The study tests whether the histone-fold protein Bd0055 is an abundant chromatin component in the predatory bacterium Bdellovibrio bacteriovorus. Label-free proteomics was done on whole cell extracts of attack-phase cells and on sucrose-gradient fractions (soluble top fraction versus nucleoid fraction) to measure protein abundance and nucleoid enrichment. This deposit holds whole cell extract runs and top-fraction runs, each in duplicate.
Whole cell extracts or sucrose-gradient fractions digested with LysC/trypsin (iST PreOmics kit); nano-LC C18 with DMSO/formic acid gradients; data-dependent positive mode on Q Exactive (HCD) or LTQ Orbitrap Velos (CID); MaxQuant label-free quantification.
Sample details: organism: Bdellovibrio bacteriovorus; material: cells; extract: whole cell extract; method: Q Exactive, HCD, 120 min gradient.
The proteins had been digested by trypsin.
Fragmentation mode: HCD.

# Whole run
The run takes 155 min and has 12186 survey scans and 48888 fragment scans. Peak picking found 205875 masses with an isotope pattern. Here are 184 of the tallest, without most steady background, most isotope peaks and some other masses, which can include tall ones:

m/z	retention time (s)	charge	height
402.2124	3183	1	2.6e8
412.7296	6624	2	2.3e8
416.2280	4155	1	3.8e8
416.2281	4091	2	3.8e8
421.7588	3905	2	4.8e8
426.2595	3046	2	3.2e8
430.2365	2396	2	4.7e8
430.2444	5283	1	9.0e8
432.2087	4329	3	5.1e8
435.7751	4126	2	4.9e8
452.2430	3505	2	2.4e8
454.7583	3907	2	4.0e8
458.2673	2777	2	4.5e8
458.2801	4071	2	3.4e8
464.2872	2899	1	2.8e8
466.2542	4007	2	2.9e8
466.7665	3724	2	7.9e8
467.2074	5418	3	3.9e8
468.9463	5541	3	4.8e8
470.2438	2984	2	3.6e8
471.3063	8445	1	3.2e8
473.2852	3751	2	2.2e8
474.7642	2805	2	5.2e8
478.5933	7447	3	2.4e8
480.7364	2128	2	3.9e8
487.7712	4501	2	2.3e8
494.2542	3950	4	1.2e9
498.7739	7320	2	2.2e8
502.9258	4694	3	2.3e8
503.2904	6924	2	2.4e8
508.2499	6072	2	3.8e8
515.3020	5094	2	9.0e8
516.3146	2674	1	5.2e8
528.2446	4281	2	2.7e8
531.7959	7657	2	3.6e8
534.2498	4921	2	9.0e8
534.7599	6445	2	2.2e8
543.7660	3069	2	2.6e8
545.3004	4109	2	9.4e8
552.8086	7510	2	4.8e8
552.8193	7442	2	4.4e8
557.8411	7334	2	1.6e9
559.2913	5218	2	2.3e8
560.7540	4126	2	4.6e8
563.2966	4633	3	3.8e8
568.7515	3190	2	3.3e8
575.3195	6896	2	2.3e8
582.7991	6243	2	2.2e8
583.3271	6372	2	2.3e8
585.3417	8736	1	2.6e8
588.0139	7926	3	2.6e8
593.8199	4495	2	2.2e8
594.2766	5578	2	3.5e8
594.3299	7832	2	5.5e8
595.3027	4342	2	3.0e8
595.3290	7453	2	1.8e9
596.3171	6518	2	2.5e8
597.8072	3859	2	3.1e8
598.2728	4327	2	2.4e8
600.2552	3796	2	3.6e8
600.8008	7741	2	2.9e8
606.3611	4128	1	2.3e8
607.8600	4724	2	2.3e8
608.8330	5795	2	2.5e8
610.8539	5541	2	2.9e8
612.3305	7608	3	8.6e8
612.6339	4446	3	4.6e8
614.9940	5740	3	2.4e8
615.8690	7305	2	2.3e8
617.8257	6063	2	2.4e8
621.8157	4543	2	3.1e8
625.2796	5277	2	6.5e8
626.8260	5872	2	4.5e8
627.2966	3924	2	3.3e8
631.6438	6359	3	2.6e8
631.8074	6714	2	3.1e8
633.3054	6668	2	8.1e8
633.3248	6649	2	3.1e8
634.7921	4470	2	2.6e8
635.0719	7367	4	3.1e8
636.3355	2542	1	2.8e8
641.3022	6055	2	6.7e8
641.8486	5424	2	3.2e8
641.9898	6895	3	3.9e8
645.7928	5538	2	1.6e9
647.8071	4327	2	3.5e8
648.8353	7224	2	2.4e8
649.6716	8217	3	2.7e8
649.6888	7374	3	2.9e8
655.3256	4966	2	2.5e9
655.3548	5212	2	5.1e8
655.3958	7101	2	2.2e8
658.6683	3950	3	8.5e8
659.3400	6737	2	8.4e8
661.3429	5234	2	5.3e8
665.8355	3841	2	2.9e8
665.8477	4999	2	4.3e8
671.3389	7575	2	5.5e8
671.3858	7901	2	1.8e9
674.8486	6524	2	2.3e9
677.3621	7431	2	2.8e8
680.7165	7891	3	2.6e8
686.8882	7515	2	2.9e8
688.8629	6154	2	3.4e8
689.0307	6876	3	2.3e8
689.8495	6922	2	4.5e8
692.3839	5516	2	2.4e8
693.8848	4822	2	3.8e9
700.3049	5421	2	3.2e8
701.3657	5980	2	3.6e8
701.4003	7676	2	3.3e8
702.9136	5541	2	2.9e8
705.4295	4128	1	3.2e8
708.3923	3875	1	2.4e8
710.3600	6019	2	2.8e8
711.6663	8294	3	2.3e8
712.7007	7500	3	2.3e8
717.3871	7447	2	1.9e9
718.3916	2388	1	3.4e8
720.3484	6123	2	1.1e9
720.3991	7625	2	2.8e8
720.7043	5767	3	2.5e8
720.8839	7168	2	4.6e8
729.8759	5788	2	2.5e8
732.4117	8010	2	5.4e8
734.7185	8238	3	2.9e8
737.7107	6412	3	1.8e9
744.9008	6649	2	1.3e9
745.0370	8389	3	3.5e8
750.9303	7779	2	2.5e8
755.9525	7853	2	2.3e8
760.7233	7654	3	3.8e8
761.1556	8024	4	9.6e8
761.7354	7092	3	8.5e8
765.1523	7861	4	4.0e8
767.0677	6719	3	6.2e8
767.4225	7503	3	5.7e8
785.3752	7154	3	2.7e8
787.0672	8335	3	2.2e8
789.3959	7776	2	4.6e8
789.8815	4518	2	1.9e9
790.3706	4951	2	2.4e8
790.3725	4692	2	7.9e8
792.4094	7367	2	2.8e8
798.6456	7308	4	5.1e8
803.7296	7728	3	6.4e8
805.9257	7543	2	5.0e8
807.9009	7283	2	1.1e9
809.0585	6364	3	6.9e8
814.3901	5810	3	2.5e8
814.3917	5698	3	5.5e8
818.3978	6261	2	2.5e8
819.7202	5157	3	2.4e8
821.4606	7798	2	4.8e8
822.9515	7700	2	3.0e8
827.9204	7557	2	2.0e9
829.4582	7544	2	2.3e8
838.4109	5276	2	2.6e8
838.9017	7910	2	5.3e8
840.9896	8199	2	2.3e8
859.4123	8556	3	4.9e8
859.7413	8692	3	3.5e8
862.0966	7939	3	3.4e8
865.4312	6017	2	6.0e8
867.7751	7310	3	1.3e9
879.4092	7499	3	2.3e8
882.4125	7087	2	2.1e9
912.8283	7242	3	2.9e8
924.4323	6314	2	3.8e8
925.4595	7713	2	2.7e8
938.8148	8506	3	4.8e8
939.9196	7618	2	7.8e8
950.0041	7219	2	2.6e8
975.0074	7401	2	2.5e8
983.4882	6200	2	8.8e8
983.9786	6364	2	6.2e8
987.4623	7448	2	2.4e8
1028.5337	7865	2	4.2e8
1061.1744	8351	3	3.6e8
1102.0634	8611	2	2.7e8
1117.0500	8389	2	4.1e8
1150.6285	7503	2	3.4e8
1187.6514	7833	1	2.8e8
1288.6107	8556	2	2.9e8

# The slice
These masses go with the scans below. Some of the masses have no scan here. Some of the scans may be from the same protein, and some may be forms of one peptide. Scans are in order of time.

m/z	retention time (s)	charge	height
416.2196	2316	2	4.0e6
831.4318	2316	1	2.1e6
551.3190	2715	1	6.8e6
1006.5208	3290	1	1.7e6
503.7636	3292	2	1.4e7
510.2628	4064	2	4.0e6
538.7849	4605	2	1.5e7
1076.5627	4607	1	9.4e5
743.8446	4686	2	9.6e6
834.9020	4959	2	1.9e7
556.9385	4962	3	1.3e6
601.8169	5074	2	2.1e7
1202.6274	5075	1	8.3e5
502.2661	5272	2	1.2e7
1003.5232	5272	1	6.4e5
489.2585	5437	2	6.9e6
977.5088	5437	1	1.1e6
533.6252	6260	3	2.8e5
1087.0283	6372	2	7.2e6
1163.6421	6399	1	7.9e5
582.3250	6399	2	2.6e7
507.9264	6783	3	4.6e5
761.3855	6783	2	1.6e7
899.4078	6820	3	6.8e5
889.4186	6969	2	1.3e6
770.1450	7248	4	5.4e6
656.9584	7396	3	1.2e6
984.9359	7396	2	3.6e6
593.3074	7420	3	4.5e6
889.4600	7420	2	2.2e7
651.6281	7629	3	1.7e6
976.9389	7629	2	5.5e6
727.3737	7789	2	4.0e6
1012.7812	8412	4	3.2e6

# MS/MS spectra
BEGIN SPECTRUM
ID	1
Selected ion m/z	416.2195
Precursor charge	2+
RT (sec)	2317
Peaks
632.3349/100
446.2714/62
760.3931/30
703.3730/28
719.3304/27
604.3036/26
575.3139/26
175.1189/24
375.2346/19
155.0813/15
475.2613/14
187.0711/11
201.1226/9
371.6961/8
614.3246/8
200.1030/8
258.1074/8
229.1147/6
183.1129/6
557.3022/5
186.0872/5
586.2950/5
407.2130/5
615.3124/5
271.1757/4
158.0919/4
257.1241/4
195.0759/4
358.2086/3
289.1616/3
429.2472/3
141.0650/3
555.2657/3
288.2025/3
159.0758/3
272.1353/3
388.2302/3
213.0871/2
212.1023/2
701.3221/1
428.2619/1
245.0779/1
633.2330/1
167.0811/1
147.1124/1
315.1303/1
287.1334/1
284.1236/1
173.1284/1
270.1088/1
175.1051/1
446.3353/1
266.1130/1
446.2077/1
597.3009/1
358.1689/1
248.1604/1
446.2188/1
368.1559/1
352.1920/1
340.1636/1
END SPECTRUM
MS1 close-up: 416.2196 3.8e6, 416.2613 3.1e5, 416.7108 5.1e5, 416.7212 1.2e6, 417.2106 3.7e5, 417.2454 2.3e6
Call: AGAGEASLR
Match probability: 0.99
Protein: Uncharacterized protein (Bd0498, Q6MQH0)
Fragment ions:
m/z 175.1189: y(1)
m/z 288.2025: y(2)
m/z 375.2346: y(3)
m/z 446.2714: y(4)
m/z 575.3139: y(5)
m/z 632.3349: y(6)
m/z 703.3730: y(7)
m/z 352.1920: y(7)^2
m/z 760.3931: y(8)
m/z 200.1030: b(3)
m/z 257.1241: b(4)
m/z 158.0919: y(1)-17
m/z 271.1757: y(2)-17
m/z 358.2086: y(3)-17
m/z 428.2619: y(4)-18
m/z 429.2472: y(4)-17
m/z 557.3022: y(5)-18
m/z 614.3246: y(6)-18
m/z 615.3124: y(6)-17
m/z 371.6961: y(8)-18^2
m/z 368.1559: b(5)-18
m/z 407.2130: p-18^2
m/z 141.0650: AS-18 internal
m/z 159.0758: AS internal
m/z 173.1284: SL-28 internal
m/z 183.1129: SL-18 internal
m/z 186.0872: GAG internal
m/z 187.0711: GE internal
m/z 201.1226: SL internal
m/z 258.1074: AGE internal
m/z 315.1303: GAGE internal

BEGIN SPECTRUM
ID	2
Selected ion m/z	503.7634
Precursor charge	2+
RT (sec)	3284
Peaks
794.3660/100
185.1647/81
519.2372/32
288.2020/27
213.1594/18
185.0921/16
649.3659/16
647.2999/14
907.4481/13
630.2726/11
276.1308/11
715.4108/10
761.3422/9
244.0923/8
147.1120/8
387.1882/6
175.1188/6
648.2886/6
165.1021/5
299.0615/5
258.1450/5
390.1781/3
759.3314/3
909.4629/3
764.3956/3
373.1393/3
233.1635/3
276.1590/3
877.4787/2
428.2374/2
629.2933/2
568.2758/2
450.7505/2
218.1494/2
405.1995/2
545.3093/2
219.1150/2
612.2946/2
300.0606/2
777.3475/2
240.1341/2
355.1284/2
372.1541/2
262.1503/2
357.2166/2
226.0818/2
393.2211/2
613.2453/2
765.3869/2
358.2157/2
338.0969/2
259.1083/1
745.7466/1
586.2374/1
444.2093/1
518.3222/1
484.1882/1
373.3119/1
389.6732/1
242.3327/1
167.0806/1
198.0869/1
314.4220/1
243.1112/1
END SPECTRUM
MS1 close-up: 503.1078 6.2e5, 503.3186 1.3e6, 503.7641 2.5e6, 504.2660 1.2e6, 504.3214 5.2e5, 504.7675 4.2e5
Call: VIFQNEEK
Match probability: 0.99
Protein: Uncharacterized protein (Bd0498, Q6MQH0)
Fragment ions:
m/z 147.1120: y(1)
m/z 276.1590: y(2)
m/z 405.1995: y(3)
m/z 519.2372: y(4)
m/z 647.2999: y(5)
m/z 794.3660: y(6)
m/z 907.4481: y(7)
m/z 213.1594: b(2)
m/z 258.1450: y(2)-18
m/z 387.1882: y(3)-18
m/z 629.2933: y(5)-18
m/z 630.2726: y(5)-17
m/z 777.3475: y(6)-17
m/z 185.1647: a(2)
m/z 226.0818: NE-18 internal
m/z 244.0923: NE internal
m/z 390.1781: FQN internal

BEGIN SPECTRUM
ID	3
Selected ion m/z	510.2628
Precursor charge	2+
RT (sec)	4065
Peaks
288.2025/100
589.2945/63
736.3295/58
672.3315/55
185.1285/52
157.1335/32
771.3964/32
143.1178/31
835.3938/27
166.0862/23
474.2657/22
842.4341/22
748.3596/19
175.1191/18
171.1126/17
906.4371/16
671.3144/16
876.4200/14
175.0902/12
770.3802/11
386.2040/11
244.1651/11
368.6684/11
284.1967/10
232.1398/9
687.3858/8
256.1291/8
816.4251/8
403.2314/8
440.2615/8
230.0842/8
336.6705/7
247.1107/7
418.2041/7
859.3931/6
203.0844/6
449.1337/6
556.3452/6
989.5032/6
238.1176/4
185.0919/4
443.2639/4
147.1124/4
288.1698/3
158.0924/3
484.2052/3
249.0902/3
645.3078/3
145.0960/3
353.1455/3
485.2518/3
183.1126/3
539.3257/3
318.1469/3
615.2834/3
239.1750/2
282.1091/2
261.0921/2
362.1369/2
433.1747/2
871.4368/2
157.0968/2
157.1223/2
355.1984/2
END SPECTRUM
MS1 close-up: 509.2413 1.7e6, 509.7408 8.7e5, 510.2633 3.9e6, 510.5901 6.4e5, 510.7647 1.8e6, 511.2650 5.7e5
Call: LAVM[Oxidation]DADLR
Match probability: 0.99
Protein: Uncharacterized protein (Bd0498, Q6MQH0)
Fragment ions:
m/z 175.1191: y(1)
m/z 288.2025: y(2)
m/z 403.2314: y(3)
m/z 474.2657: y(4)
m/z 589.2945: y(5)
m/z 736.3295: y(6)
m/z 368.6684: y(6)^2
m/z 835.3938: y(7)
m/z 418.2041: y(7)^2
m/z 906.4371: y(8)
m/z 185.1285: b(2)
m/z 284.1967: b(3)
m/z 158.0924: y(1)-17
m/z 386.2040: y(3)-17
m/z 672.3315: y(6)-64
m/z 336.6705: y(6)-64^2
m/z 771.3964: y(7)-64
m/z 842.4341: y(8)-64
m/z 157.1335: a(2)
m/z 143.1178: AV-28 internal
m/z 171.1126: AV internal
m/z 247.1107: VM[Oxidation] internal
m/z 318.1469: AVM[Oxidation] internal
m/z 362.1369: VM[Oxidation]D internal
m/z 433.1747: AVM[Oxidation]D internal
m/z 449.1337: M[Oxidation]DAD internal
Looks chimeric with: AMEMLAQPK (2+), giving y(1) 147.1124, b(2) 203.0844, y(2) 244.1651, y(4) 443.2639, y(5) 556.3452, y(6) 687.3858, y(7) 816.4251

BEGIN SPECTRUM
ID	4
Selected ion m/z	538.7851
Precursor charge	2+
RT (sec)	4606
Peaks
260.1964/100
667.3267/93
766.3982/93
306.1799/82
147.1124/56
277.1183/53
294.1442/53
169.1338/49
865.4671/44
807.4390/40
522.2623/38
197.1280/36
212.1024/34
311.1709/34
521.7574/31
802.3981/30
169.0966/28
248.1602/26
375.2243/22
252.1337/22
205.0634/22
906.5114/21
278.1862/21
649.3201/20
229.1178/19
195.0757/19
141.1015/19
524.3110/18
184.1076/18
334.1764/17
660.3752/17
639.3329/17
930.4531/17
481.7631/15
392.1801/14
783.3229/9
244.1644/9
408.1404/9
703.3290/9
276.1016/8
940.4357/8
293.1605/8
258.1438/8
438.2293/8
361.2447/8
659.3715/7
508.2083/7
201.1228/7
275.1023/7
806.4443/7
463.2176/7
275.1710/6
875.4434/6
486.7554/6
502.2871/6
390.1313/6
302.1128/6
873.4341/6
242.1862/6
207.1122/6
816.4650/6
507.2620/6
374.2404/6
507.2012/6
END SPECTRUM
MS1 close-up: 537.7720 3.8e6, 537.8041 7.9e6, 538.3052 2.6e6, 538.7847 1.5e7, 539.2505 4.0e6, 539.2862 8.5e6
Call: NPVVEYDLK
Match probability: 0.99
Protein: Uncharacterized protein (Bd0498, Q6MQH0)
Fragment ions:
m/z 147.1124: y(1)
m/z 260.1964: y(2)
m/z 375.2243: y(3)
m/z 667.3267: y(5)
m/z 766.3982: y(6)
m/z 865.4671: y(7)
m/z 481.7631: y(8)^2
m/z 212.1024: b(2)
m/z 311.1709: b(3)
m/z 930.4531: b(8)
m/z 242.1862: y(2)-18
m/z 649.3201: y(5)-18
m/z 195.0757: b(2)-17
m/z 293.1605: b(3)-18
m/z 294.1442: b(3)-17
m/z 184.1076: a(2)
m/z 169.1338: PV-28 internal
m/z 197.1280: PV internal
m/z 201.1228: VE-28 internal
m/z 229.1178: VE internal
m/z 390.1313: EYD-18 internal
m/z 392.1801: VEY internal
m/z 408.1404: EYD internal
m/z 703.3290: PVVEYD internal

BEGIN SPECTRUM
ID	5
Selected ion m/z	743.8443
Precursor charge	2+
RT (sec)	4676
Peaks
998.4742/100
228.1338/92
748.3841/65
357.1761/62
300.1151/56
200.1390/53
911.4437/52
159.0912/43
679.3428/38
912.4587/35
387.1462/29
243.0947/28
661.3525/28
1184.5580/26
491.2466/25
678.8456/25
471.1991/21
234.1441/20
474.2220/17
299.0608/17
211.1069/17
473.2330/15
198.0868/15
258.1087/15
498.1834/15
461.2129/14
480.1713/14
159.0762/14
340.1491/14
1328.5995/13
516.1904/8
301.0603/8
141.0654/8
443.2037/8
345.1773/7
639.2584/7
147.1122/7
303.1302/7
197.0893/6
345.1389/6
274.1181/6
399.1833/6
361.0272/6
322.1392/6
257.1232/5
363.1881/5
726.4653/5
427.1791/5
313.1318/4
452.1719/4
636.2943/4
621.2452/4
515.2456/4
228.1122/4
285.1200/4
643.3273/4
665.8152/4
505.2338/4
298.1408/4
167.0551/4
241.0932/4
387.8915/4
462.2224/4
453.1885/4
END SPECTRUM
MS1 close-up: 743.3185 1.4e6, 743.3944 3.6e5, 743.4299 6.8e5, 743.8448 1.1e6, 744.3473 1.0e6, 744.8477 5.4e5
Call: GTGSWSYSGIQESK
Match probability: 0.99
Protein: Uncharacterized protein (Bd0498, Q6MQH0)
Fragment ions:
m/z 147.1122: y(1)
m/z 234.1441: y(2)
m/z 363.1881: y(3)
m/z 491.2466: y(4)
m/z 661.3525: y(6)
m/z 748.3841: y(7)
m/z 911.4437: y(8)
m/z 998.4742: y(9)
m/z 1184.5580: y(10)
m/z 636.2943: y(11)^2
m/z 1328.5995: y(12)
m/z 159.0762: b(2)
m/z 303.1302: b(4)
m/z 345.1773: y(3)-18
m/z 473.2330: y(4)-18
m/z 474.2220: y(4)-17
m/z 141.0654: b(2)-18
m/z 198.0868: b(3)-18
m/z 285.1200: b(4)-18
m/z 471.1991: b(5)-18
m/z 258.1087: QE internal
m/z 274.1181: SW internal
m/z 345.1389: QES internal
m/z 159.0912: W immonium

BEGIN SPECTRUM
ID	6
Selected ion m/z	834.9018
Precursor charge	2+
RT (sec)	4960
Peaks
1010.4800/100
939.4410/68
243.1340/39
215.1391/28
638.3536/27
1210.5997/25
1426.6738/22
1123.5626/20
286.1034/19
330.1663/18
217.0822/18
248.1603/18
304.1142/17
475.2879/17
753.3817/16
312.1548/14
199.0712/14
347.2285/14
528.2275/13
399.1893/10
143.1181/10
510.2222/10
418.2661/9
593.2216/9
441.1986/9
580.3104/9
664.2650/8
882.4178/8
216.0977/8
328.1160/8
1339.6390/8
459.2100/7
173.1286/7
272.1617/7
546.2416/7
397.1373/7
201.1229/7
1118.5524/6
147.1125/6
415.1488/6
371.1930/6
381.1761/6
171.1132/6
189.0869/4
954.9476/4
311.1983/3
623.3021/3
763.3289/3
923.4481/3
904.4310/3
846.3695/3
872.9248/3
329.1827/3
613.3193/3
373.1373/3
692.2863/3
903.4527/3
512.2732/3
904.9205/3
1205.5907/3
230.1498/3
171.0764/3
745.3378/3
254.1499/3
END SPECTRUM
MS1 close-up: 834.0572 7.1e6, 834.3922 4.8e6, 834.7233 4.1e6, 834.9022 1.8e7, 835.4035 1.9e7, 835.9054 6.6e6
Call: LESESIAGEDYGAVTK
Match probability: 0.99
Protein: Uncharacterized protein (Bd0498, Q6MQH0)
Fragment ions:
m/z 147.1125: y(1)
m/z 248.1603: y(2)
m/z 347.2285: y(3)
m/z 418.2661: y(4)
m/z 475.2879: y(5)
m/z 638.3536: y(6)
m/z 753.3817: y(7)
m/z 882.4178: y(8)
m/z 939.4410: y(9)
m/z 1010.4800: y(10)
m/z 1123.5626: y(11)
m/z 1210.5997: y(12)
m/z 1339.6390: y(13)
m/z 1426.6738: y(14)
m/z 243.1340: b(2)
m/z 330.1663: b(3)
m/z 459.2100: b(4)
m/z 546.2416: b(5)
m/z 230.1498: y(2)-18
m/z 312.1548: b(3)-18
m/z 441.1986: b(4)-18
m/z 528.2275: b(5)-18
m/z 215.1391: a(2)
m/z 143.1181: AV-28 internal
m/z 171.1132: AV internal
m/z 173.1286: SI-28 internal
m/z 189.0869: ES-28 internal
m/z 199.0712: ES-18 internal
m/z 201.1229: SI internal
m/z 217.0822: ES internal
m/z 254.1499: SIA-18 internal
m/z 272.1617: SIA internal
m/z 286.1034: SES-18 internal
m/z 304.1142: SES internal
m/z 329.1827: SIAG internal
m/z 371.1930: IAGE internal
m/z 373.1373: AGED internal

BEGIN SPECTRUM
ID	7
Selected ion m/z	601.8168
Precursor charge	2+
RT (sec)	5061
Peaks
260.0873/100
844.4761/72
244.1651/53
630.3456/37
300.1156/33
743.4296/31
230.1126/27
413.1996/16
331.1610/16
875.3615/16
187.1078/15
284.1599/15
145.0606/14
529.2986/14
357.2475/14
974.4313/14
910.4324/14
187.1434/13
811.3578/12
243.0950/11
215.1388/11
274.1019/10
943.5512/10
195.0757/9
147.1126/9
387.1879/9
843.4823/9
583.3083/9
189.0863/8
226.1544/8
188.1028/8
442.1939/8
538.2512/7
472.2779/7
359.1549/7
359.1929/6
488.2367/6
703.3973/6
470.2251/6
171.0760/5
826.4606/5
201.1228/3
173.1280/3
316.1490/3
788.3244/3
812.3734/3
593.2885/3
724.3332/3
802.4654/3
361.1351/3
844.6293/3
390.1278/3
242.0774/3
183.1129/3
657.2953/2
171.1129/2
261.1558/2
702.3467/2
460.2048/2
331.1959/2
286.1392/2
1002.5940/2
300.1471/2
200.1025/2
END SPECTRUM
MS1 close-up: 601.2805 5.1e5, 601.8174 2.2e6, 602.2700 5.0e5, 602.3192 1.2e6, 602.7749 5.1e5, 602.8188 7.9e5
Call: SGDVTLTGDLPK
Match probability: 0.99
Protein: Uncharacterized protein (Bd0498, Q6MQH0)
Fragment ions:
m/z 147.1126: y(1)
m/z 244.1651: y(2)
m/z 357.2475: y(3)
m/z 472.2779: y(4)
m/z 529.2986: y(5)
m/z 630.3456: y(6)
m/z 743.4296: y(7)
m/z 844.4761: y(8)
m/z 943.5512: y(9)
m/z 145.0606: b(2)
m/z 260.0873: b(3)
m/z 359.1549: b(4)
m/z 460.2048: b(5)
m/z 226.1544: y(2)-18
m/z 826.4606: y(8)-18
m/z 242.0774: b(3)-18
m/z 442.1939: b(5)-18
m/z 331.1610: a(4)
m/z 173.1280: VT-28 internal
m/z 183.1129: VT-18 internal
m/z 187.1434: TL-28 internal
m/z 201.1228: VT internal
m/z 215.1388: TL internal
m/z 274.1019: TGD internal
m/z 286.1392: GDL internal
m/z 316.1490: DVT internal
m/z 387.1879: LTGD internal

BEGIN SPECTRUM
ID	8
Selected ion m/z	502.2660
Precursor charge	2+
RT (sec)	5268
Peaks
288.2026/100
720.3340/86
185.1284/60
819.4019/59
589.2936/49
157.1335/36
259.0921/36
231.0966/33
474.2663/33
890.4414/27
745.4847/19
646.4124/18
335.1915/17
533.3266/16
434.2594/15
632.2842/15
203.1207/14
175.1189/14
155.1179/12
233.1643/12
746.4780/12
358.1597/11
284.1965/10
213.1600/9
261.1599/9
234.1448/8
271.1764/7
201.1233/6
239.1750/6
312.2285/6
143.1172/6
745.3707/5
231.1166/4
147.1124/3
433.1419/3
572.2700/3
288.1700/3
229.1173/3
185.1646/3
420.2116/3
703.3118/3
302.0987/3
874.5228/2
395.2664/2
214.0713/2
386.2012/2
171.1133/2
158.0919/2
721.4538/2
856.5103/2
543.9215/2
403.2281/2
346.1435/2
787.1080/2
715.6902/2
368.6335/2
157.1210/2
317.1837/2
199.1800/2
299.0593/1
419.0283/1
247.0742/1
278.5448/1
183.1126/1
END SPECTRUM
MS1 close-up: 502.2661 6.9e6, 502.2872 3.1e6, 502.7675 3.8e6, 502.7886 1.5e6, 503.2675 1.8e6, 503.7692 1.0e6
Compared with scan 3, this peptide measures about 15.99 Da lighter. The peaks in common include scan 3's b(2), b(3), y(1), y(2), y(3), y(4) and y(5). Shifted by that mass: scan 3's y(6) to 720.3340, y(7) to 819.4019, y(8) to 890.4414.
Call: LAVMDADLR
Match probability: 0.99
Protein: Uncharacterized protein (Bd0498, Q6MQH0)
Fragment ions:
m/z 175.1189: y(1)
m/z 288.2026: y(2)
m/z 403.2281: y(3)
m/z 474.2663: y(4)
m/z 589.2936: y(5)
m/z 720.3340: y(6)
m/z 819.4019: y(7)
m/z 890.4414: y(8)
m/z 185.1284: b(2)
m/z 284.1965: b(3)
m/z 158.0919: y(1)-17
m/z 271.1764: y(2)-17
m/z 386.2012: y(3)-17
m/z 572.2700: y(5)-17
m/z 703.3118: y(6)-17
m/z 157.1335: a(2)
m/z 143.1172: AV-28 internal
m/z 171.1133: AV internal
m/z 201.1233: DL-28 internal
m/z 203.1207: VM-28 internal
m/z 229.1173: DL internal
m/z 231.1166: VM internal
m/z 247.0742: MD internal
m/z 302.0987: DAD internal
m/z 346.1435: VMD internal
m/z 433.1419: MDAD internal

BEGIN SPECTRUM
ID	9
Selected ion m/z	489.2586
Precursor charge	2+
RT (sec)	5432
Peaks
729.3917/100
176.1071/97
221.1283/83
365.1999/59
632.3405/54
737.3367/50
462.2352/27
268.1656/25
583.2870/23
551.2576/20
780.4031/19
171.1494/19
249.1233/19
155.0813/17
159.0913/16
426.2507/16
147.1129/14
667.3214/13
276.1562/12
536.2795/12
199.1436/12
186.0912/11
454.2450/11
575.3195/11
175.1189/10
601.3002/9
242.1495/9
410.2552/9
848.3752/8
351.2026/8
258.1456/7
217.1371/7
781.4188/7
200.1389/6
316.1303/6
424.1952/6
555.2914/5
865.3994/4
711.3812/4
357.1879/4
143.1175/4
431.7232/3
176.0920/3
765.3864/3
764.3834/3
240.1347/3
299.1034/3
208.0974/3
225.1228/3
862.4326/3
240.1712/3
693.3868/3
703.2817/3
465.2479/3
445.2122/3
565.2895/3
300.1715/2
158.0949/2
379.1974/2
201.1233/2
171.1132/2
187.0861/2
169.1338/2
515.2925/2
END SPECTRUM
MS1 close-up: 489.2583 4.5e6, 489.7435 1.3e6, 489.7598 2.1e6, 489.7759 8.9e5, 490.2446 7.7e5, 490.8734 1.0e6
Call: FTPGLWEK
Match probability: 0.99
Protein: Uncharacterized protein (Bd0498, Q6MQH0)
Fragment ions:
m/z 147.1129: y(1)
m/z 276.1562: y(2)
m/z 462.2352: y(3)
m/z 575.3195: y(4)
m/z 632.3405: y(5)
m/z 729.3917: y(6)
m/z 365.1999: y(6)^2
m/z 249.1233: b(2)
m/z 258.1456: y(2)-18
m/z 445.2122: y(3)-17
m/z 711.3812: y(6)-18
m/z 221.1283: a(2)
m/z 143.1175: GL-28 internal
m/z 155.0813: PG internal
m/z 171.1132: GL internal
m/z 268.1656: PGL internal
m/z 300.1715: LW internal
m/z 316.1303: WE internal
m/z 454.2450: PGLW internal
m/z 583.2870: PGLWE internal
m/z 159.0913: W immonium

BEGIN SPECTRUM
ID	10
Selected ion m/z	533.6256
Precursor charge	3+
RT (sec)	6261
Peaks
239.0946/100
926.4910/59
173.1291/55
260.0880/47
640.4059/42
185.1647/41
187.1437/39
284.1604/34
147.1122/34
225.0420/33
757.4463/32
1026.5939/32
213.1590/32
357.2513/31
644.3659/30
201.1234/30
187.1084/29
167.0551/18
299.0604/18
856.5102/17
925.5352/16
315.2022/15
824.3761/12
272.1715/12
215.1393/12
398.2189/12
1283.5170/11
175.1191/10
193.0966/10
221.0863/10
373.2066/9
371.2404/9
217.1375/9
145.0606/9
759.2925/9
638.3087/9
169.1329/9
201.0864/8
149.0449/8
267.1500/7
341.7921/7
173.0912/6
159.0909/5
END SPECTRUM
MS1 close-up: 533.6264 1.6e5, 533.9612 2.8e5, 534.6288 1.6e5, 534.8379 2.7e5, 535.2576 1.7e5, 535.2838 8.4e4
Against scan 7, the neutral mass is about 396.24 Da heavier. The peaks in common include scan 7's b(2), b(3) and y(1). Shifted by that mass: scan 7's y(2) to 640.4059 (y(5) here), y(5) to 925.5352 (y(8) here), y(6) to 1026.5939 (y(9) here).
Call: SGDVTLTGDLPK[Carboxymethyl]PLK
Match probability: 0.75
Protein: Uncharacterized protein (Bd0498, Q6MQH0), if the peptide is right
Fragment ions:
m/z 147.1122: y(1)
m/z 357.2513: y(3)
m/z 640.4059: y(5)
m/z 925.5352: y(8)
m/z 1026.5939: y(9)
m/z 145.0606: b(2)
m/z 260.0880: b(3)
m/z 373.2066: TLTG internal

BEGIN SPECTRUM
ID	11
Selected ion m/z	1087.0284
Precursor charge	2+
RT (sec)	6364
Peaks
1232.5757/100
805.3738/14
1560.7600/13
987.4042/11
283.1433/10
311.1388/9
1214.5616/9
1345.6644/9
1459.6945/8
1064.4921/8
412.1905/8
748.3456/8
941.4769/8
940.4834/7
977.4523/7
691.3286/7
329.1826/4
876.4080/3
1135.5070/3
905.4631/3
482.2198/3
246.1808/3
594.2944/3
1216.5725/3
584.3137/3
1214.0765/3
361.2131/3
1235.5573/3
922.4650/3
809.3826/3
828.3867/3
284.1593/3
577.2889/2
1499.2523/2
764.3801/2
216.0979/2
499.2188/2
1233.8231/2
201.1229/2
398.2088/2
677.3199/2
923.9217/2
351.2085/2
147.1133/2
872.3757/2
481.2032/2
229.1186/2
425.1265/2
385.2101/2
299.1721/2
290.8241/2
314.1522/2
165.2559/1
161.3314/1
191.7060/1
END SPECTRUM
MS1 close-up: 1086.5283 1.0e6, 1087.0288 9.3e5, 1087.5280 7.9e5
Call: YFTSLTNLPASTAGGNSEDVK at M+1
Match probability: 0.99
Protein: Uncharacterized protein (Bd0498, Q6MQH0)
Fragment ions:
m/z 147.1133: y(1)
m/z 246.1808: y(2)
m/z 361.2131: y(3)
m/z 577.2889: y(5)
m/z 691.3286: y(6)
m/z 748.3456: y(7)
m/z 805.3738: y(8)
m/z 876.4080: y(9)
m/z 977.4523: y(10)
m/z 1064.4921: y(11)
m/z 1135.5070: y(12)
m/z 1232.5757: y(13)
m/z 1345.6644: y(14)
m/z 1459.6945: y(15)
m/z 1560.7600: y(16)
m/z 311.1388: b(2)
m/z 412.1905: b(3)
m/z 499.2188: b(4)
m/z 940.4834: b(8)
m/z 1214.5616: y(13)-18
m/z 481.2032: b(4)-18
m/z 594.2944: b(5)-18
m/z 809.3826: b(7)-18
m/z 922.4650: b(8)-18
m/z 283.1433: a(2)
m/z 201.1229: SL internal
m/z 216.0979: TN internal
m/z 329.1826: LTN internal

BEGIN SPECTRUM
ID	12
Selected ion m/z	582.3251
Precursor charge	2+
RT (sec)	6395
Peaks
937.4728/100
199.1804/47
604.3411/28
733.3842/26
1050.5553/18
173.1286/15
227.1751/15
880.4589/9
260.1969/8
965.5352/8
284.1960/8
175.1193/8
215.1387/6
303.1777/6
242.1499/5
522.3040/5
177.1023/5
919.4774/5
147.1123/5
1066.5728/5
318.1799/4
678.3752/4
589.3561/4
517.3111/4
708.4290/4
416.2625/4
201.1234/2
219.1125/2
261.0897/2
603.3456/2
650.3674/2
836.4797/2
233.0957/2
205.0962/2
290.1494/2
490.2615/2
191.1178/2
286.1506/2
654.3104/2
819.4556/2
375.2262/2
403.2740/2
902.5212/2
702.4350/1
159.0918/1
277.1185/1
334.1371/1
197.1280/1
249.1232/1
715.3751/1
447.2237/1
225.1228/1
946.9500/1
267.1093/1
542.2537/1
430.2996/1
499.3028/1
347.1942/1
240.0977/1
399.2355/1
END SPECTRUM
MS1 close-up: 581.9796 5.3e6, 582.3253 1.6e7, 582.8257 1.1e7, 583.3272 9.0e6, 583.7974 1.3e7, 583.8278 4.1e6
Call: ILGFESTIGAR
Match probability: 0.99
Protein: Uncharacterized protein (Bd0498, Q6MQH0)
Fragment ions:
m/z 175.1193: y(1)
m/z 303.1777: y(3)
m/z 416.2625: y(4)
m/z 517.3111: y(5)
m/z 604.3411: y(6)
m/z 733.3842: y(7)
m/z 880.4589: y(8)
m/z 937.4728: y(9)
m/z 1050.5553: y(10)
m/z 227.1751: b(2)
m/z 284.1960: b(3)
m/z 286.1506: y(3)-17
m/z 399.2355: y(4)-17
m/z 499.3028: y(5)-18
m/z 715.3751: y(7)-18
m/z 199.1804: a(2)
m/z 177.1023: GF-28 internal
m/z 197.1280: TI-18 internal
m/z 205.0962: GF internal
m/z 215.1387: TI internal
m/z 242.1499: IGA internal
m/z 249.1232: FE-28 internal
m/z 277.1185: FE internal
m/z 318.1799: LGF internal
m/z 334.1371: GFE internal
m/z 447.2237: LGFE internal

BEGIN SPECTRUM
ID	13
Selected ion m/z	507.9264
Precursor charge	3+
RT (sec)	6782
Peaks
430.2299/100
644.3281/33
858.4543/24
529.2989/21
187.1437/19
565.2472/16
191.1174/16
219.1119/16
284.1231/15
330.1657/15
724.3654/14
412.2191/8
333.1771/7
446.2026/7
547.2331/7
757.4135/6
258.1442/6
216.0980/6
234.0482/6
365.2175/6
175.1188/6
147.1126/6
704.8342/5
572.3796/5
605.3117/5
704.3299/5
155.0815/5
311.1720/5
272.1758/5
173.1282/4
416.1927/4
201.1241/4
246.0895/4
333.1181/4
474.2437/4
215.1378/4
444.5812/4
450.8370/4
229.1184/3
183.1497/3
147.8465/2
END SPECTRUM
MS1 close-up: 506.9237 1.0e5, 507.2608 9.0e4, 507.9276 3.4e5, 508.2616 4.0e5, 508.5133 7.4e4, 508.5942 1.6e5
Call: FAMNTVTLDVPGEK
Match probability: 0.99
Protein: Uncharacterized protein (Bd0498, Q6MQH0)
Fragment ions:
m/z 147.1126: y(1)
m/z 333.1771: y(3)
m/z 430.2299: y(4)
m/z 529.2989: y(5)
m/z 644.3281: y(6)
m/z 757.4135: y(7)
m/z 858.4543: y(8)
m/z 219.1119: b(2)
m/z 565.2472: b(5)
m/z 258.1442: y(2)-18
m/z 412.2191: y(4)-18
m/z 547.2331: b(5)-18
m/z 191.1174: a(2)
m/z 155.0815: PG internal
m/z 173.1282: TV-28 internal
m/z 187.1437: TL-28 internal
m/z 201.1241: TV internal
m/z 215.1378: TL internal
m/z 216.0980: NT internal
m/z 229.1184: LD internal
m/z 246.0895: MN internal
m/z 284.1231: PGE internal
m/z 330.1657: TLD internal

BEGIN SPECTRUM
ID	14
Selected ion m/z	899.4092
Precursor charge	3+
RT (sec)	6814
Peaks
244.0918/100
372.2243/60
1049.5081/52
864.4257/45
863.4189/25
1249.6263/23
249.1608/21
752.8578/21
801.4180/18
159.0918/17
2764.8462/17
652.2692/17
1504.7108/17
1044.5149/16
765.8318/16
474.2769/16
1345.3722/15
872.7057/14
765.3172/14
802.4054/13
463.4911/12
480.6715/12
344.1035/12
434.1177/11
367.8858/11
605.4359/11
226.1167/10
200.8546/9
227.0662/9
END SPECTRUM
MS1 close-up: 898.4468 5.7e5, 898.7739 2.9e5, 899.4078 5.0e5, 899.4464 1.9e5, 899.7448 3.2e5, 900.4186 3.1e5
Call: DQMPVRDM[Oxidation]EDNVTVWNFETPQK at M+1
Match probability: 0.45
Lower-ranked matches: DQM[Oxidation]PVRDMEDNVTVWNFETPQK at M+1 - 0.10
Localization is not certain.
Protein: Uncharacterized protein (Bd0498, Q6MQH0), if the peptide is right
Fragment ions (top candidate):
m/z 372.2243: y(3)
m/z 863.4189: y(7)
m/z 1049.5081: y(8)
m/z 1249.6263: y(10)
m/z 244.0918: b(2)
m/z 227.0662: b(2)-17
m/z 765.3172: b(13)-18^2
m/z 226.1167: PQ internal
m/z 159.0918: W immonium
m/z 864.4257: y(7) 13C

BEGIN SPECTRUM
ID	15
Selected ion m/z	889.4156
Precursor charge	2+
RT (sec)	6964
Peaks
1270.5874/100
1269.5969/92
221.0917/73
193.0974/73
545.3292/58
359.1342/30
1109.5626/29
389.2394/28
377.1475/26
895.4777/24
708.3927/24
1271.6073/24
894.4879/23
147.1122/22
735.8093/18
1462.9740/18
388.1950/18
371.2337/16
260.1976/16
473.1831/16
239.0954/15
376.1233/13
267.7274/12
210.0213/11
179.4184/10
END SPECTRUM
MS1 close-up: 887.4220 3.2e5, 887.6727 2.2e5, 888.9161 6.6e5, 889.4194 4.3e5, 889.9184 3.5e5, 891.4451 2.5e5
Call: GYSSIC[Carbamidomethyl]SQWYGVEIK at M+1
Match probability: 0.99
Protein: Uncharacterized protein (Bd0498, Q6MQH0)
Fragment ions:
m/z 147.1122: y(1)
m/z 260.1976: y(2)
m/z 389.2394: y(3)
m/z 545.3292: y(5)
m/z 708.3927: y(6)
m/z 1109.5626: y(9)
m/z 1269.5969: y(10)
m/z 221.0917: b(2)
m/z 371.2337: y(3)-18
m/z 377.1475: b(4)-18
m/z 193.0974: a(2)

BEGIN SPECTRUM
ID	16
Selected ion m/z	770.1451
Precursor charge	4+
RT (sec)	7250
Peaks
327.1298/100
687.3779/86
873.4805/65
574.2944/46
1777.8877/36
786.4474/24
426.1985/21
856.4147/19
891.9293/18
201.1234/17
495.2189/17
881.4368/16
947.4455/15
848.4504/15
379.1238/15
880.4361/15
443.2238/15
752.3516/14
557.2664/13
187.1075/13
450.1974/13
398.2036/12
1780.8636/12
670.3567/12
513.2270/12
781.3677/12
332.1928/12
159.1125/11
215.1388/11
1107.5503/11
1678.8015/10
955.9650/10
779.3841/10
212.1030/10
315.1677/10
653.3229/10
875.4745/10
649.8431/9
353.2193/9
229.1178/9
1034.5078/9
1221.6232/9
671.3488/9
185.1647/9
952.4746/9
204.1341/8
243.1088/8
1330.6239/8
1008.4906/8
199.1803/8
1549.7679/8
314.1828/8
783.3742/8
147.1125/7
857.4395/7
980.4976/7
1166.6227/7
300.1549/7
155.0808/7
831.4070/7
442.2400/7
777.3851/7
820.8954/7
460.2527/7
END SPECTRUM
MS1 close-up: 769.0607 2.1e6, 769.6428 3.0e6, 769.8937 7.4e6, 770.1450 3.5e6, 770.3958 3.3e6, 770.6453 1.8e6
Call: VENNTLNLTWNHELVPGGDVSVINQQGK at M+2
Match probability: 0.90
Protein: Uncharacterized protein (Bd0498, Q6MQH0)
Fragment ions:
m/z 147.1125: y(1)
m/z 204.1341: y(2)
m/z 332.1928: y(3)
m/z 460.2527: y(4)
m/z 574.2944: y(5)
m/z 687.3779: y(6)
m/z 786.4474: y(7)
m/z 873.4805: y(8)
m/z 649.8431: y(13)^2
m/z 229.1178: b(2)
m/z 783.3742: b(13)^2
m/z 1678.8015: b(14)
m/z 1777.8877: b(15)
m/z 187.1075: y(2)-17
m/z 314.1828: y(3)-18
m/z 442.2400: y(4)-18
m/z 443.2238: y(4)-17
m/z 557.2664: y(5)-17
m/z 670.3567: y(6)-17
m/z 653.3229: b(6)-18
m/z 881.4368: b(8)-17
m/z 831.4070: b(14)-17^2
m/z 201.1234: a(2)
m/z 315.1677: a(3)
m/z 155.0808: PG internal
m/z 212.1030: PGG internal
m/z 215.1388: TL internal
m/z 243.1088: NQ internal
m/z 327.1298: PGGD internal
m/z 426.1985: PGGDV internal
m/z 513.2270: PGGDVS internal

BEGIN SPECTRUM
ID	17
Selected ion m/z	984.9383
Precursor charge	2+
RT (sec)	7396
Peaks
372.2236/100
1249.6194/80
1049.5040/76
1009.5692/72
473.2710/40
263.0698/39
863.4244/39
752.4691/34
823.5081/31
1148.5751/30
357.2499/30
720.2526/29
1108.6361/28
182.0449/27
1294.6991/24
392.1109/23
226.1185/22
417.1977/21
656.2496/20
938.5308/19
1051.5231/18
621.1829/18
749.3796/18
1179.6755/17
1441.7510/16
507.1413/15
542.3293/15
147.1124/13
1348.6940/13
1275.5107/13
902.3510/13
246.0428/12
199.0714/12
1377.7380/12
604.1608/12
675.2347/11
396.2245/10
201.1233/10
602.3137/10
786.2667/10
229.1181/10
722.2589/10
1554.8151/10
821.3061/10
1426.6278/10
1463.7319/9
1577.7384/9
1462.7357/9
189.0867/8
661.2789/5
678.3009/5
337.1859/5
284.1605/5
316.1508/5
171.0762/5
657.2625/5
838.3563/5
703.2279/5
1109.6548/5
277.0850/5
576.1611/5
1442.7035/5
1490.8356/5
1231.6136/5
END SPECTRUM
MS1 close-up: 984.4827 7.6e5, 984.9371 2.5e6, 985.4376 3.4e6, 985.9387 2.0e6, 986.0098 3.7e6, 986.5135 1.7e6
Call: DM[Oxidation]EDNVTVWNFETPQK
Match probability: 0.99
Protein: Uncharacterized protein (Bd0498, Q6MQH0)
Fragment ions:
m/z 147.1124: y(1)
m/z 372.2236: y(3)
m/z 473.2710: y(4)
m/z 602.3137: y(5)
m/z 749.3796: y(6)
m/z 863.4244: y(7)
m/z 1049.5040: y(8)
m/z 1148.5751: y(9)
m/z 1249.6194: y(10)
m/z 1348.6940: y(11)
m/z 1462.7357: y(12)
m/z 1577.7384: y(13)
m/z 263.0698: b(2)
m/z 392.1109: b(3)
m/z 507.1413: b(4)
m/z 621.1829: b(5)
m/z 720.2526: b(6)
m/z 821.3061: b(7)
m/z 1231.6136: y(10)-18
m/z 199.0714: b(2)-64
m/z 604.1608: b(5)-17
m/z 656.2496: b(6)-64
m/z 703.2279: b(6)-17
m/z 902.3510: b(8)-18
m/z 201.1233: VT internal
m/z 226.1185: PQ internal
m/z 277.0850: M[Oxidation]E internal
m/z 1463.7319: y(12) 13C

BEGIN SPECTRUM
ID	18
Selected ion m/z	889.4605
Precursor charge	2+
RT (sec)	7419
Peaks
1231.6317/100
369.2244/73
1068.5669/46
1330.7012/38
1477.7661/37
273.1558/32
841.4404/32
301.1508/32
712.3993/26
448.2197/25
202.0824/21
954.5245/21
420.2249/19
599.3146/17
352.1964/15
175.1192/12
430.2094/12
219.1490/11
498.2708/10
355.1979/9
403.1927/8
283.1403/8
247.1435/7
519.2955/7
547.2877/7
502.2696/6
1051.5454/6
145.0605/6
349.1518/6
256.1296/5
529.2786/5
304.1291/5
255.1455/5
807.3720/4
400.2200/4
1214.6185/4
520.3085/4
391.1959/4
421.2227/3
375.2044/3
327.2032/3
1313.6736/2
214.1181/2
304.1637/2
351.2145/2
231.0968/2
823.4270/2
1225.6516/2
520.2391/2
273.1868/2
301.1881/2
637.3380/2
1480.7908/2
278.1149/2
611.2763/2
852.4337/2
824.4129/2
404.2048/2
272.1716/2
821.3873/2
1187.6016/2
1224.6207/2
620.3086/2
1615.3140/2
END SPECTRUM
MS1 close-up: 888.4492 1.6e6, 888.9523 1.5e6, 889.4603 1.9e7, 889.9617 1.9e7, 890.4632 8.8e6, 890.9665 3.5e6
Call: SGGVFVYNLEITEPPR
Match probability: 0.99
Protein: Uncharacterized protein (Bd0498, Q6MQH0)
Fragment ions:
m/z 175.1192: y(1)
m/z 272.1716: y(2)
m/z 369.2244: y(3)
m/z 498.2708: y(4)
m/z 599.3146: y(5)
m/z 712.3993: y(6)
m/z 841.4404: y(7)
m/z 954.5245: y(8)
m/z 1068.5669: y(9)
m/z 1231.6317: y(10)
m/z 1330.7012: y(11)
m/z 1477.7661: y(12)
m/z 145.0605: b(2)
m/z 202.0824: b(3)
m/z 301.1508: b(4)
m/z 448.2197: b(5)
m/z 547.2877: b(6)
m/z 255.1455: y(2)-17
m/z 351.2145: y(3)-18
m/z 352.1964: y(3)-17
m/z 823.4270: y(7)-18
m/z 824.4129: y(7)-17
m/z 1051.5454: y(9)-17
m/z 1313.6736: y(11)-17
m/z 283.1403: b(4)-18
m/z 430.2094: b(5)-18
m/z 529.2786: b(6)-18
m/z 807.3720: b(8)-17
m/z 273.1558: a(4)
m/z 420.2249: a(5)
m/z 519.2955: a(6)
m/z 214.1181: GGV internal
m/z 219.1490: VF-28 internal
m/z 231.0968: TE internal
m/z 247.1435: VF internal
m/z 278.1149: YN internal
m/z 304.1637: GVF internal
m/z 391.1959: YNL internal
m/z 520.2391: YNLE internal

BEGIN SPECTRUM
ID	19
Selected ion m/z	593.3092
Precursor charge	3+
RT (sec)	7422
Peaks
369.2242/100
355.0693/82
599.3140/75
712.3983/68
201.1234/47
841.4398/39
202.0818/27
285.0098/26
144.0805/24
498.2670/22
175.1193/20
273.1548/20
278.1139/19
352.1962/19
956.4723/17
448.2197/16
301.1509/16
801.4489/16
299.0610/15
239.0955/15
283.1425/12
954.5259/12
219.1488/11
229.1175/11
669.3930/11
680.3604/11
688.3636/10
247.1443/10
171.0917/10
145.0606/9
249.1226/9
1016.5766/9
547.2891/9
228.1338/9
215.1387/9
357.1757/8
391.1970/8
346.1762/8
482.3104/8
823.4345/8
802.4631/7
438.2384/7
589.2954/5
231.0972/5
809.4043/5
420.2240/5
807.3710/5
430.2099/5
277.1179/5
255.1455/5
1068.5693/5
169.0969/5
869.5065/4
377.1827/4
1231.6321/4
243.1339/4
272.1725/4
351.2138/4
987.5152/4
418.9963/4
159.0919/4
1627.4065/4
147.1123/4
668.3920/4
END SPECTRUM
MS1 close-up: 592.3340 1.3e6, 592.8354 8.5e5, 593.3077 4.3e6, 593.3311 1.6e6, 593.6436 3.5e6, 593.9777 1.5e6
The same neutral mass as scan 18, in a different charge state and at about the same time. Shared peaks include scan 18's y(3), y(4), y(5), y(6), y(7), y(8), y(9) and y(10).
Call: SGGVFVYNLEITEPPR
Match probability: 0.99
Protein: Uncharacterized protein (Bd0498, Q6MQH0)
Fragment ions:
m/z 175.1193: y(1)
m/z 272.1725: y(2)
m/z 369.2242: y(3)
m/z 498.2670: y(4)
m/z 599.3140: y(5)
m/z 712.3983: y(6)
m/z 841.4398: y(7)
m/z 954.5259: y(8)
m/z 1068.5693: y(9)
m/z 1231.6321: y(10)
m/z 145.0606: b(2)
m/z 202.0818: b(3)
m/z 301.1509: b(4)
m/z 448.2197: b(5)
m/z 547.2891: b(6)
m/z 255.1455: y(2)-17
m/z 351.2138: y(3)-18
m/z 352.1962: y(3)-17
m/z 823.4345: y(7)-18
m/z 283.1425: b(4)-18
m/z 430.2099: b(5)-18
m/z 807.3710: b(8)-17
m/z 273.1548: a(4)
m/z 420.2240: a(5)
m/z 215.1387: IT internal
m/z 219.1488: VF-28 internal
m/z 228.1338: NL internal
m/z 231.0972: TE internal
m/z 243.1339: LE internal
m/z 247.1443: VF internal
m/z 278.1139: YN internal
m/z 357.1757: NLE internal
m/z 377.1827: VYN internal
m/z 391.1970: YNL internal
Looks chimeric with: DIFEEIYQK (2+), giving y(1) 147.1123, b(2) 229.1175, y(3) 438.2384, y(5) 680.3604, y(6) 809.4043, y(7) 956.4723

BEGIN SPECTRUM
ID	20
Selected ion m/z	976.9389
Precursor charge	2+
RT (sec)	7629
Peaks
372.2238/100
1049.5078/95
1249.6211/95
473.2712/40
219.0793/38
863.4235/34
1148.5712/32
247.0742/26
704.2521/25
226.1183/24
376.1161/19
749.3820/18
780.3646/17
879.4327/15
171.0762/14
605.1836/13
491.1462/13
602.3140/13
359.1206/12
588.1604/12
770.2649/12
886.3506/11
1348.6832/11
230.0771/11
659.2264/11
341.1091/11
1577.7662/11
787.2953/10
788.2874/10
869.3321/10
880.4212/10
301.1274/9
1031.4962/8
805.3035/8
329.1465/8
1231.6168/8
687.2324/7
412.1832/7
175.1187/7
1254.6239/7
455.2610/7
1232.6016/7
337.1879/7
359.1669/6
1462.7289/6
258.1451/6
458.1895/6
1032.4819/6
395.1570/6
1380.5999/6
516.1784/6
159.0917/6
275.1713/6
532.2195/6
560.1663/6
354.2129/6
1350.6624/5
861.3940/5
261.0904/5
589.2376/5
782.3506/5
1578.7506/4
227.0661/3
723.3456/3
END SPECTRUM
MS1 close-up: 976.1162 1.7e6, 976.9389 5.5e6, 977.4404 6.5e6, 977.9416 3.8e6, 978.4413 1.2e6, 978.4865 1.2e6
Relative to scan 17, the neutral mass is about 16.00 Da lighter. Shared peaks include scan 17's y(6), y(7), y(8), y(9), y(10), y(11), y(12) and y(13). Shifted by that mass: scan 17's b(2) to 247.0742, b(3) to 376.1161, b(4) to 491.1462, b(5) to 605.1836, b(6) to 704.2521.
Call: DMEDNVTVWNFETPQK
Match probability: 0.99
Protein: Uncharacterized protein (Bd0498, Q6MQH0)
Fragment ions:
m/z 275.1713: y(2)
m/z 372.2238: y(3)
m/z 473.2712: y(4)
m/z 602.3140: y(5)
m/z 749.3820: y(6)
m/z 863.4235: y(7)
m/z 1049.5078: y(8)
m/z 1148.5712: y(9)
m/z 1249.6211: y(10)
m/z 1348.6832: y(11)
m/z 1462.7289: y(12)
m/z 1577.7662: y(13)
m/z 247.0742: b(2)
m/z 376.1161: b(3)
m/z 491.1462: b(4)
m/z 605.1836: b(5)
m/z 704.2521: b(6)
m/z 805.3035: b(7)
m/z 258.1451: y(2)-17
m/z 354.2129: y(3)-18
m/z 455.2610: y(4)-18
m/z 1031.4962: y(8)-18
m/z 1032.4819: y(8)-17
m/z 1231.6168: y(10)-18
m/z 1232.6016: y(10)-17
m/z 588.1604: b(5)-17
m/z 687.2324: b(6)-17
m/z 787.2953: b(7)-18
m/z 219.0793: a(2)
m/z 226.1183: PQ internal
m/z 230.0771: DN internal
m/z 261.0904: ME internal
m/z 301.1274: WN internal
m/z 329.1465: DNV internal
m/z 341.1091: EDN-18 internal
m/z 359.1206: EDN internal
m/z 458.1895: EDNV internal
m/z 159.0917: W immonium

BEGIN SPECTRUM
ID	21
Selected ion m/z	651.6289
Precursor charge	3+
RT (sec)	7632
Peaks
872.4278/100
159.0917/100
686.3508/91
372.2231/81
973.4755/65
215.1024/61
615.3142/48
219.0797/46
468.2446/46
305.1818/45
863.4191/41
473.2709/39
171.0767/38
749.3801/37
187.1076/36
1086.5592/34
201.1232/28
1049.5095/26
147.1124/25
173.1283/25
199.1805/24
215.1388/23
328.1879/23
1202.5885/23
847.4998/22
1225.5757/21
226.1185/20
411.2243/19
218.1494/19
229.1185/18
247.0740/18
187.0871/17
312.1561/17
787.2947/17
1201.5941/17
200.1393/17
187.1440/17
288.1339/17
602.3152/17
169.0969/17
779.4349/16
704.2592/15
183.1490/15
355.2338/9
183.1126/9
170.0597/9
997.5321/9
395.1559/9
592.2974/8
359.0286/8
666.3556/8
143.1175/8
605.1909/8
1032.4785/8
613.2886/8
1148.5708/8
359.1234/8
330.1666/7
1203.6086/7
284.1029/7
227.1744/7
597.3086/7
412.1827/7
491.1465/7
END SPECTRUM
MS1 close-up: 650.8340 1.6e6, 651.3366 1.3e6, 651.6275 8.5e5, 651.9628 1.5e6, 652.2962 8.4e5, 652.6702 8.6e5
The same neutral mass as scan 20, in a different charge state and at about the same time. The peaks in common include scan 20's b(6), y(3), y(4), y(5), y(6), y(7), y(8) and y(9).
Call: DMEDNVTVWNFETPQK
Match probability: 0.99
Protein: Uncharacterized protein (Bd0498, Q6MQH0)
Fragment ions:
m/z 147.1124: y(1)
m/z 372.2231: y(3)
m/z 473.2709: y(4)
m/z 602.3152: y(5)
m/z 749.3801: y(6)
m/z 863.4191: y(7)
m/z 1049.5095: y(8)
m/z 1148.5708: y(9)
m/z 613.2886: y(15)^3
m/z 247.0740: b(2)
m/z 491.1465: b(4)
m/z 605.1909: b(5)
m/z 704.2592: b(6)
m/z 1032.4785: y(8)-17
m/z 787.2947: b(7)-18
m/z 219.0797: a(2)
m/z 159.0917: W immonium
Looks chimeric with: VDLTWAFYSAK (2+), giving b(2) 215.1024, y(2) 218.1494, y(3) 305.1818, b(3) 328.1879, y(4) 468.2446, b(5) 615.3142, b(6) 686.3508, y(7) 872.4278, y(8) 973.4755, y(9) 1086.5592, y(10) 1201.5941

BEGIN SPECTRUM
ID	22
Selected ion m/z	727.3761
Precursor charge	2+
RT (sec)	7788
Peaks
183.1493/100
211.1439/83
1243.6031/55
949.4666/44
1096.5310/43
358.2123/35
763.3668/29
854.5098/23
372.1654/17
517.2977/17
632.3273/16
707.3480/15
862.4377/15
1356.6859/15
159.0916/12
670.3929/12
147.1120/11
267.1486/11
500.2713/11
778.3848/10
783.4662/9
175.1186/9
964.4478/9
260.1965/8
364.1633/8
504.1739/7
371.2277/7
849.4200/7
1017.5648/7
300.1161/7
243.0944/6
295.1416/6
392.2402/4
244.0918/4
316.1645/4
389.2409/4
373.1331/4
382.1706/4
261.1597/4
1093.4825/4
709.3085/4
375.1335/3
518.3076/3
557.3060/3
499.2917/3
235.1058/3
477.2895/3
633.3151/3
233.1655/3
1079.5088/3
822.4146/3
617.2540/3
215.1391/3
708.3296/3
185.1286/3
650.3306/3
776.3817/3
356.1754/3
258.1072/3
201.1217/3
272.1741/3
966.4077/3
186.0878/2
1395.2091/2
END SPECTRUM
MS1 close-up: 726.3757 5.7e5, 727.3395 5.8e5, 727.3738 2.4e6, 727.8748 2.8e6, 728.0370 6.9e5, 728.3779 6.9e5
Call: PLFFSVMDQELK
Match probability: 0.99
Protein: Uncharacterized protein (Bd0498, Q6MQH0)
Fragment ions:
m/z 147.1120: y(1)
m/z 260.1965: y(2)
m/z 389.2409: y(3)
m/z 517.2977: y(4)
m/z 632.3273: y(5)
m/z 763.3668: y(6)
m/z 862.4377: y(7)
m/z 949.4666: y(8)
m/z 1096.5310: y(9)
m/z 1243.6031: y(10)
m/z 1356.6859: y(11)
m/z 211.1439: b(2)
m/z 358.2123: b(3)
m/z 822.4146: b(7)
m/z 371.2277: y(3)-18
m/z 499.2917: y(4)-18
m/z 500.2713: y(4)-17
m/z 1079.5088: y(9)-17
m/z 183.1493: a(2)
m/z 233.1655: LF-28 internal
m/z 235.1058: FS internal
m/z 244.0918: DQ internal
m/z 258.1072: QE internal
m/z 261.1597: LF internal
m/z 267.1486: FF-28 internal
m/z 295.1416: FF internal
m/z 373.1331: DQE internal
m/z 375.1335: MDQ internal
m/z 504.1739: MDQE internal

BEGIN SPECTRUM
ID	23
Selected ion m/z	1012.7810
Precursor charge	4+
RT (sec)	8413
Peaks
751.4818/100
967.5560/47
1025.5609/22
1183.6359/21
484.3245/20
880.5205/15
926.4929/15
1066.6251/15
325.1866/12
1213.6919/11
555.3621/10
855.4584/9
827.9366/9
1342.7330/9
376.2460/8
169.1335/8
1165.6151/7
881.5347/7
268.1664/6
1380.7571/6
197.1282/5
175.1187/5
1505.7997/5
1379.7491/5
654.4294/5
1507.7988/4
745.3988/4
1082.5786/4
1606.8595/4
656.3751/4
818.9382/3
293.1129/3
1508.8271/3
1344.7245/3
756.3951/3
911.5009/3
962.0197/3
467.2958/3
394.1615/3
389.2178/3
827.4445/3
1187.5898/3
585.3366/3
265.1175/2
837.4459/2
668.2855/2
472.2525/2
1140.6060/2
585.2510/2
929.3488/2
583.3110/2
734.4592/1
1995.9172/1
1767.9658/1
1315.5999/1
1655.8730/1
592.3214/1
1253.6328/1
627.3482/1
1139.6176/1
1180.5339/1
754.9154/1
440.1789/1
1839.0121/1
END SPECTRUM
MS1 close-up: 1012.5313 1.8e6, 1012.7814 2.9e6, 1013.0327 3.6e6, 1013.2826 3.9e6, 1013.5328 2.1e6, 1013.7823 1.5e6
Call: KLQGAEEVAVGTPVQFLATLDSDATYEFVSEPVAPVIR at M+1
Match probability: 0.99
Protein: Uncharacterized protein (Bd0498, Q6MQH0)
Fragment ions:
m/z 175.1187: y(1)
m/z 484.3245: y(4)
m/z 555.3621: y(5)
m/z 654.4294: y(6)
m/z 751.4818: y(7)
m/z 376.2460: y(7)^2
m/z 880.5205: y(8)
m/z 967.5560: y(9)
m/z 1066.6251: y(10)
m/z 1213.6919: y(11)
m/z 1342.7330: y(12)
m/z 1505.7997: y(13)
m/z 1606.8595: y(14)
m/z 627.3482: b(6)
m/z 756.3951: b(7)
m/z 855.4584: b(8)
m/z 926.4929: b(9)
m/z 1025.5609: b(10)
m/z 1082.5786: b(11)
m/z 1183.6359: b(12)
m/z 592.3214: b(12)^2
m/z 1379.7491: b(14)
m/z 1507.7988: b(15)
m/z 827.9366: b(16)^2
m/z 1767.9658: b(17)
m/z 1839.0121: b(18)
m/z 467.2958: y(4)-17
m/z 734.4592: y(7)-17
m/z 837.4459: b(8)-18
m/z 1165.6151: b(12)-18
m/z 583.3110: b(12)-18^2
m/z 745.3988: b(15)-18^2
m/z 818.9382: b(16)-18^2
m/z 911.5009: b(18)-17^2
m/z 962.0197: b(19)-17^2
m/z 169.1335: PV-28 internal
m/z 197.1282: PV internal
m/z 265.1175: TY internal
m/z 268.1664: PVA internal
m/z 293.1129: YE internal
m/z 325.1866: PVQ internal
m/z 389.2178: QFL internal
m/z 394.1615: TYE internal
m/z 440.1789: YEF internal
m/z 472.2525: PVQF internal
m/z 585.3366: PVQFL internal
m/z 656.3751: PVQFLA internal
m/z 1380.7571: b(14) 13C

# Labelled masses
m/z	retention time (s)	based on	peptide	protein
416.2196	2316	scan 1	AGAGEASLR	Uncharacterized protein (Q6MQH0)
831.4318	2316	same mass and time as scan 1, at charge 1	AGAGEASLR	Uncharacterized protein (Q6MQH0)
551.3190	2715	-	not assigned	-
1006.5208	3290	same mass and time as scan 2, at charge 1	VIFQNEEK	Uncharacterized protein (Q6MQH0)
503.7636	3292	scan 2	VIFQNEEK	Uncharacterized protein (Q6MQH0)
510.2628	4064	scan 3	LAVM[Oxidation]DADLR	Uncharacterized protein (Q6MQH0)
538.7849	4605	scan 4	NPVVEYDLK	Uncharacterized protein (Q6MQH0)
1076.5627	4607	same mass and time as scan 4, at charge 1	NPVVEYDLK	Uncharacterized protein (Q6MQH0)
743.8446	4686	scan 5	GTGSWSYSGIQESK	Uncharacterized protein (Q6MQH0)
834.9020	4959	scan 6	LESESIAGEDYGAVTK	Uncharacterized protein (Q6MQH0)
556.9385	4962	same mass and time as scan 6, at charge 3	LESESIAGEDYGAVTK	Uncharacterized protein (Q6MQH0)
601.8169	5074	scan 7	SGDVTLTGDLPK	Uncharacterized protein (Q6MQH0)
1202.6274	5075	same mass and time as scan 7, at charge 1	SGDVTLTGDLPK	Uncharacterized protein (Q6MQH0)
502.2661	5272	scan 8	LAVMDADLR	Uncharacterized protein (Q6MQH0)
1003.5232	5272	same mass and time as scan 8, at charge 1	LAVMDADLR	Uncharacterized protein (Q6MQH0)
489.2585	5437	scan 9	FTPGLWEK	Uncharacterized protein (Q6MQH0)
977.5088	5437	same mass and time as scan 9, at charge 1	FTPGLWEK	Uncharacterized protein (Q6MQH0)
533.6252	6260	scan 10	SGDVTLTGDLPK[Carboxymethyl]PLK (uncertain)	Uncharacterized protein (Q6MQH0), if the peptide is right
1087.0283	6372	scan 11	YFTSLTNLPASTAGGNSEDVK at M+1	Uncharacterized protein (Q6MQH0)
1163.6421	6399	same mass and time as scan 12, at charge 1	ILGFESTIGAR	Uncharacterized protein (Q6MQH0)
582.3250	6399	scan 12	ILGFESTIGAR	Uncharacterized protein (Q6MQH0)
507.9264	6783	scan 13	FAMNTVTLDVPGEK	Uncharacterized protein (Q6MQH0)
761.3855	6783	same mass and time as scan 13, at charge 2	FAMNTVTLDVPGEK	Uncharacterized protein (Q6MQH0)
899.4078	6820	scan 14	DQMPVRDM[Oxidation]EDNVTVWNFETPQK at M+1 (only a guess)	Uncharacterized protein (Q6MQH0), if the peptide is right
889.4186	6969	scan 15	GYSSIC[Carbamidomethyl]SQWYGVEIK at M+1	Uncharacterized protein (Q6MQH0)
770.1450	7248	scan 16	VENNTLNLTWNHELVPGGDVSVINQQGK at M+2	Uncharacterized protein (Q6MQH0)
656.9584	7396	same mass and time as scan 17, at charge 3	DM[Oxidation]EDNVTVWNFETPQK	Uncharacterized protein (Q6MQH0)
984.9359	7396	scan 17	DM[Oxidation]EDNVTVWNFETPQK	Uncharacterized protein (Q6MQH0)
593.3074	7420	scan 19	SGGVFVYNLEITEPPR	Uncharacterized protein (Q6MQH0)
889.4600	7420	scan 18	SGGVFVYNLEITEPPR	Uncharacterized protein (Q6MQH0)
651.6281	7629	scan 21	DMEDNVTVWNFETPQK	Uncharacterized protein (Q6MQH0)
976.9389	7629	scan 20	DMEDNVTVWNFETPQK	Uncharacterized protein (Q6MQH0)
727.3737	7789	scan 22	PLFFSVMDQELK	Uncharacterized protein (Q6MQH0)
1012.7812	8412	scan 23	KLQGAEEVAVGTPVQFLATLDSDATYEFVSEPVAPVIR at M+1	Uncharacterized protein (Q6MQH0)

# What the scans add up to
- Scans 1, 2, 3, 4, 5, 6, 7, 8, 9, 11, 12, 13, 15, 16, 17, 18, 19, 20, 21, 22 and 23: 17 peptides of Uncharacterized protein (Bd0498, Q6MQH0). These scans cover residues 53-64, 67-75, 98-125, 134-147, 168-182, 199-244, 253-264, 268-294, 315-330, 356-385, 397-405, 450-479 and 482-489 of its 614 residues. Scans 10 and 14 may belong here too.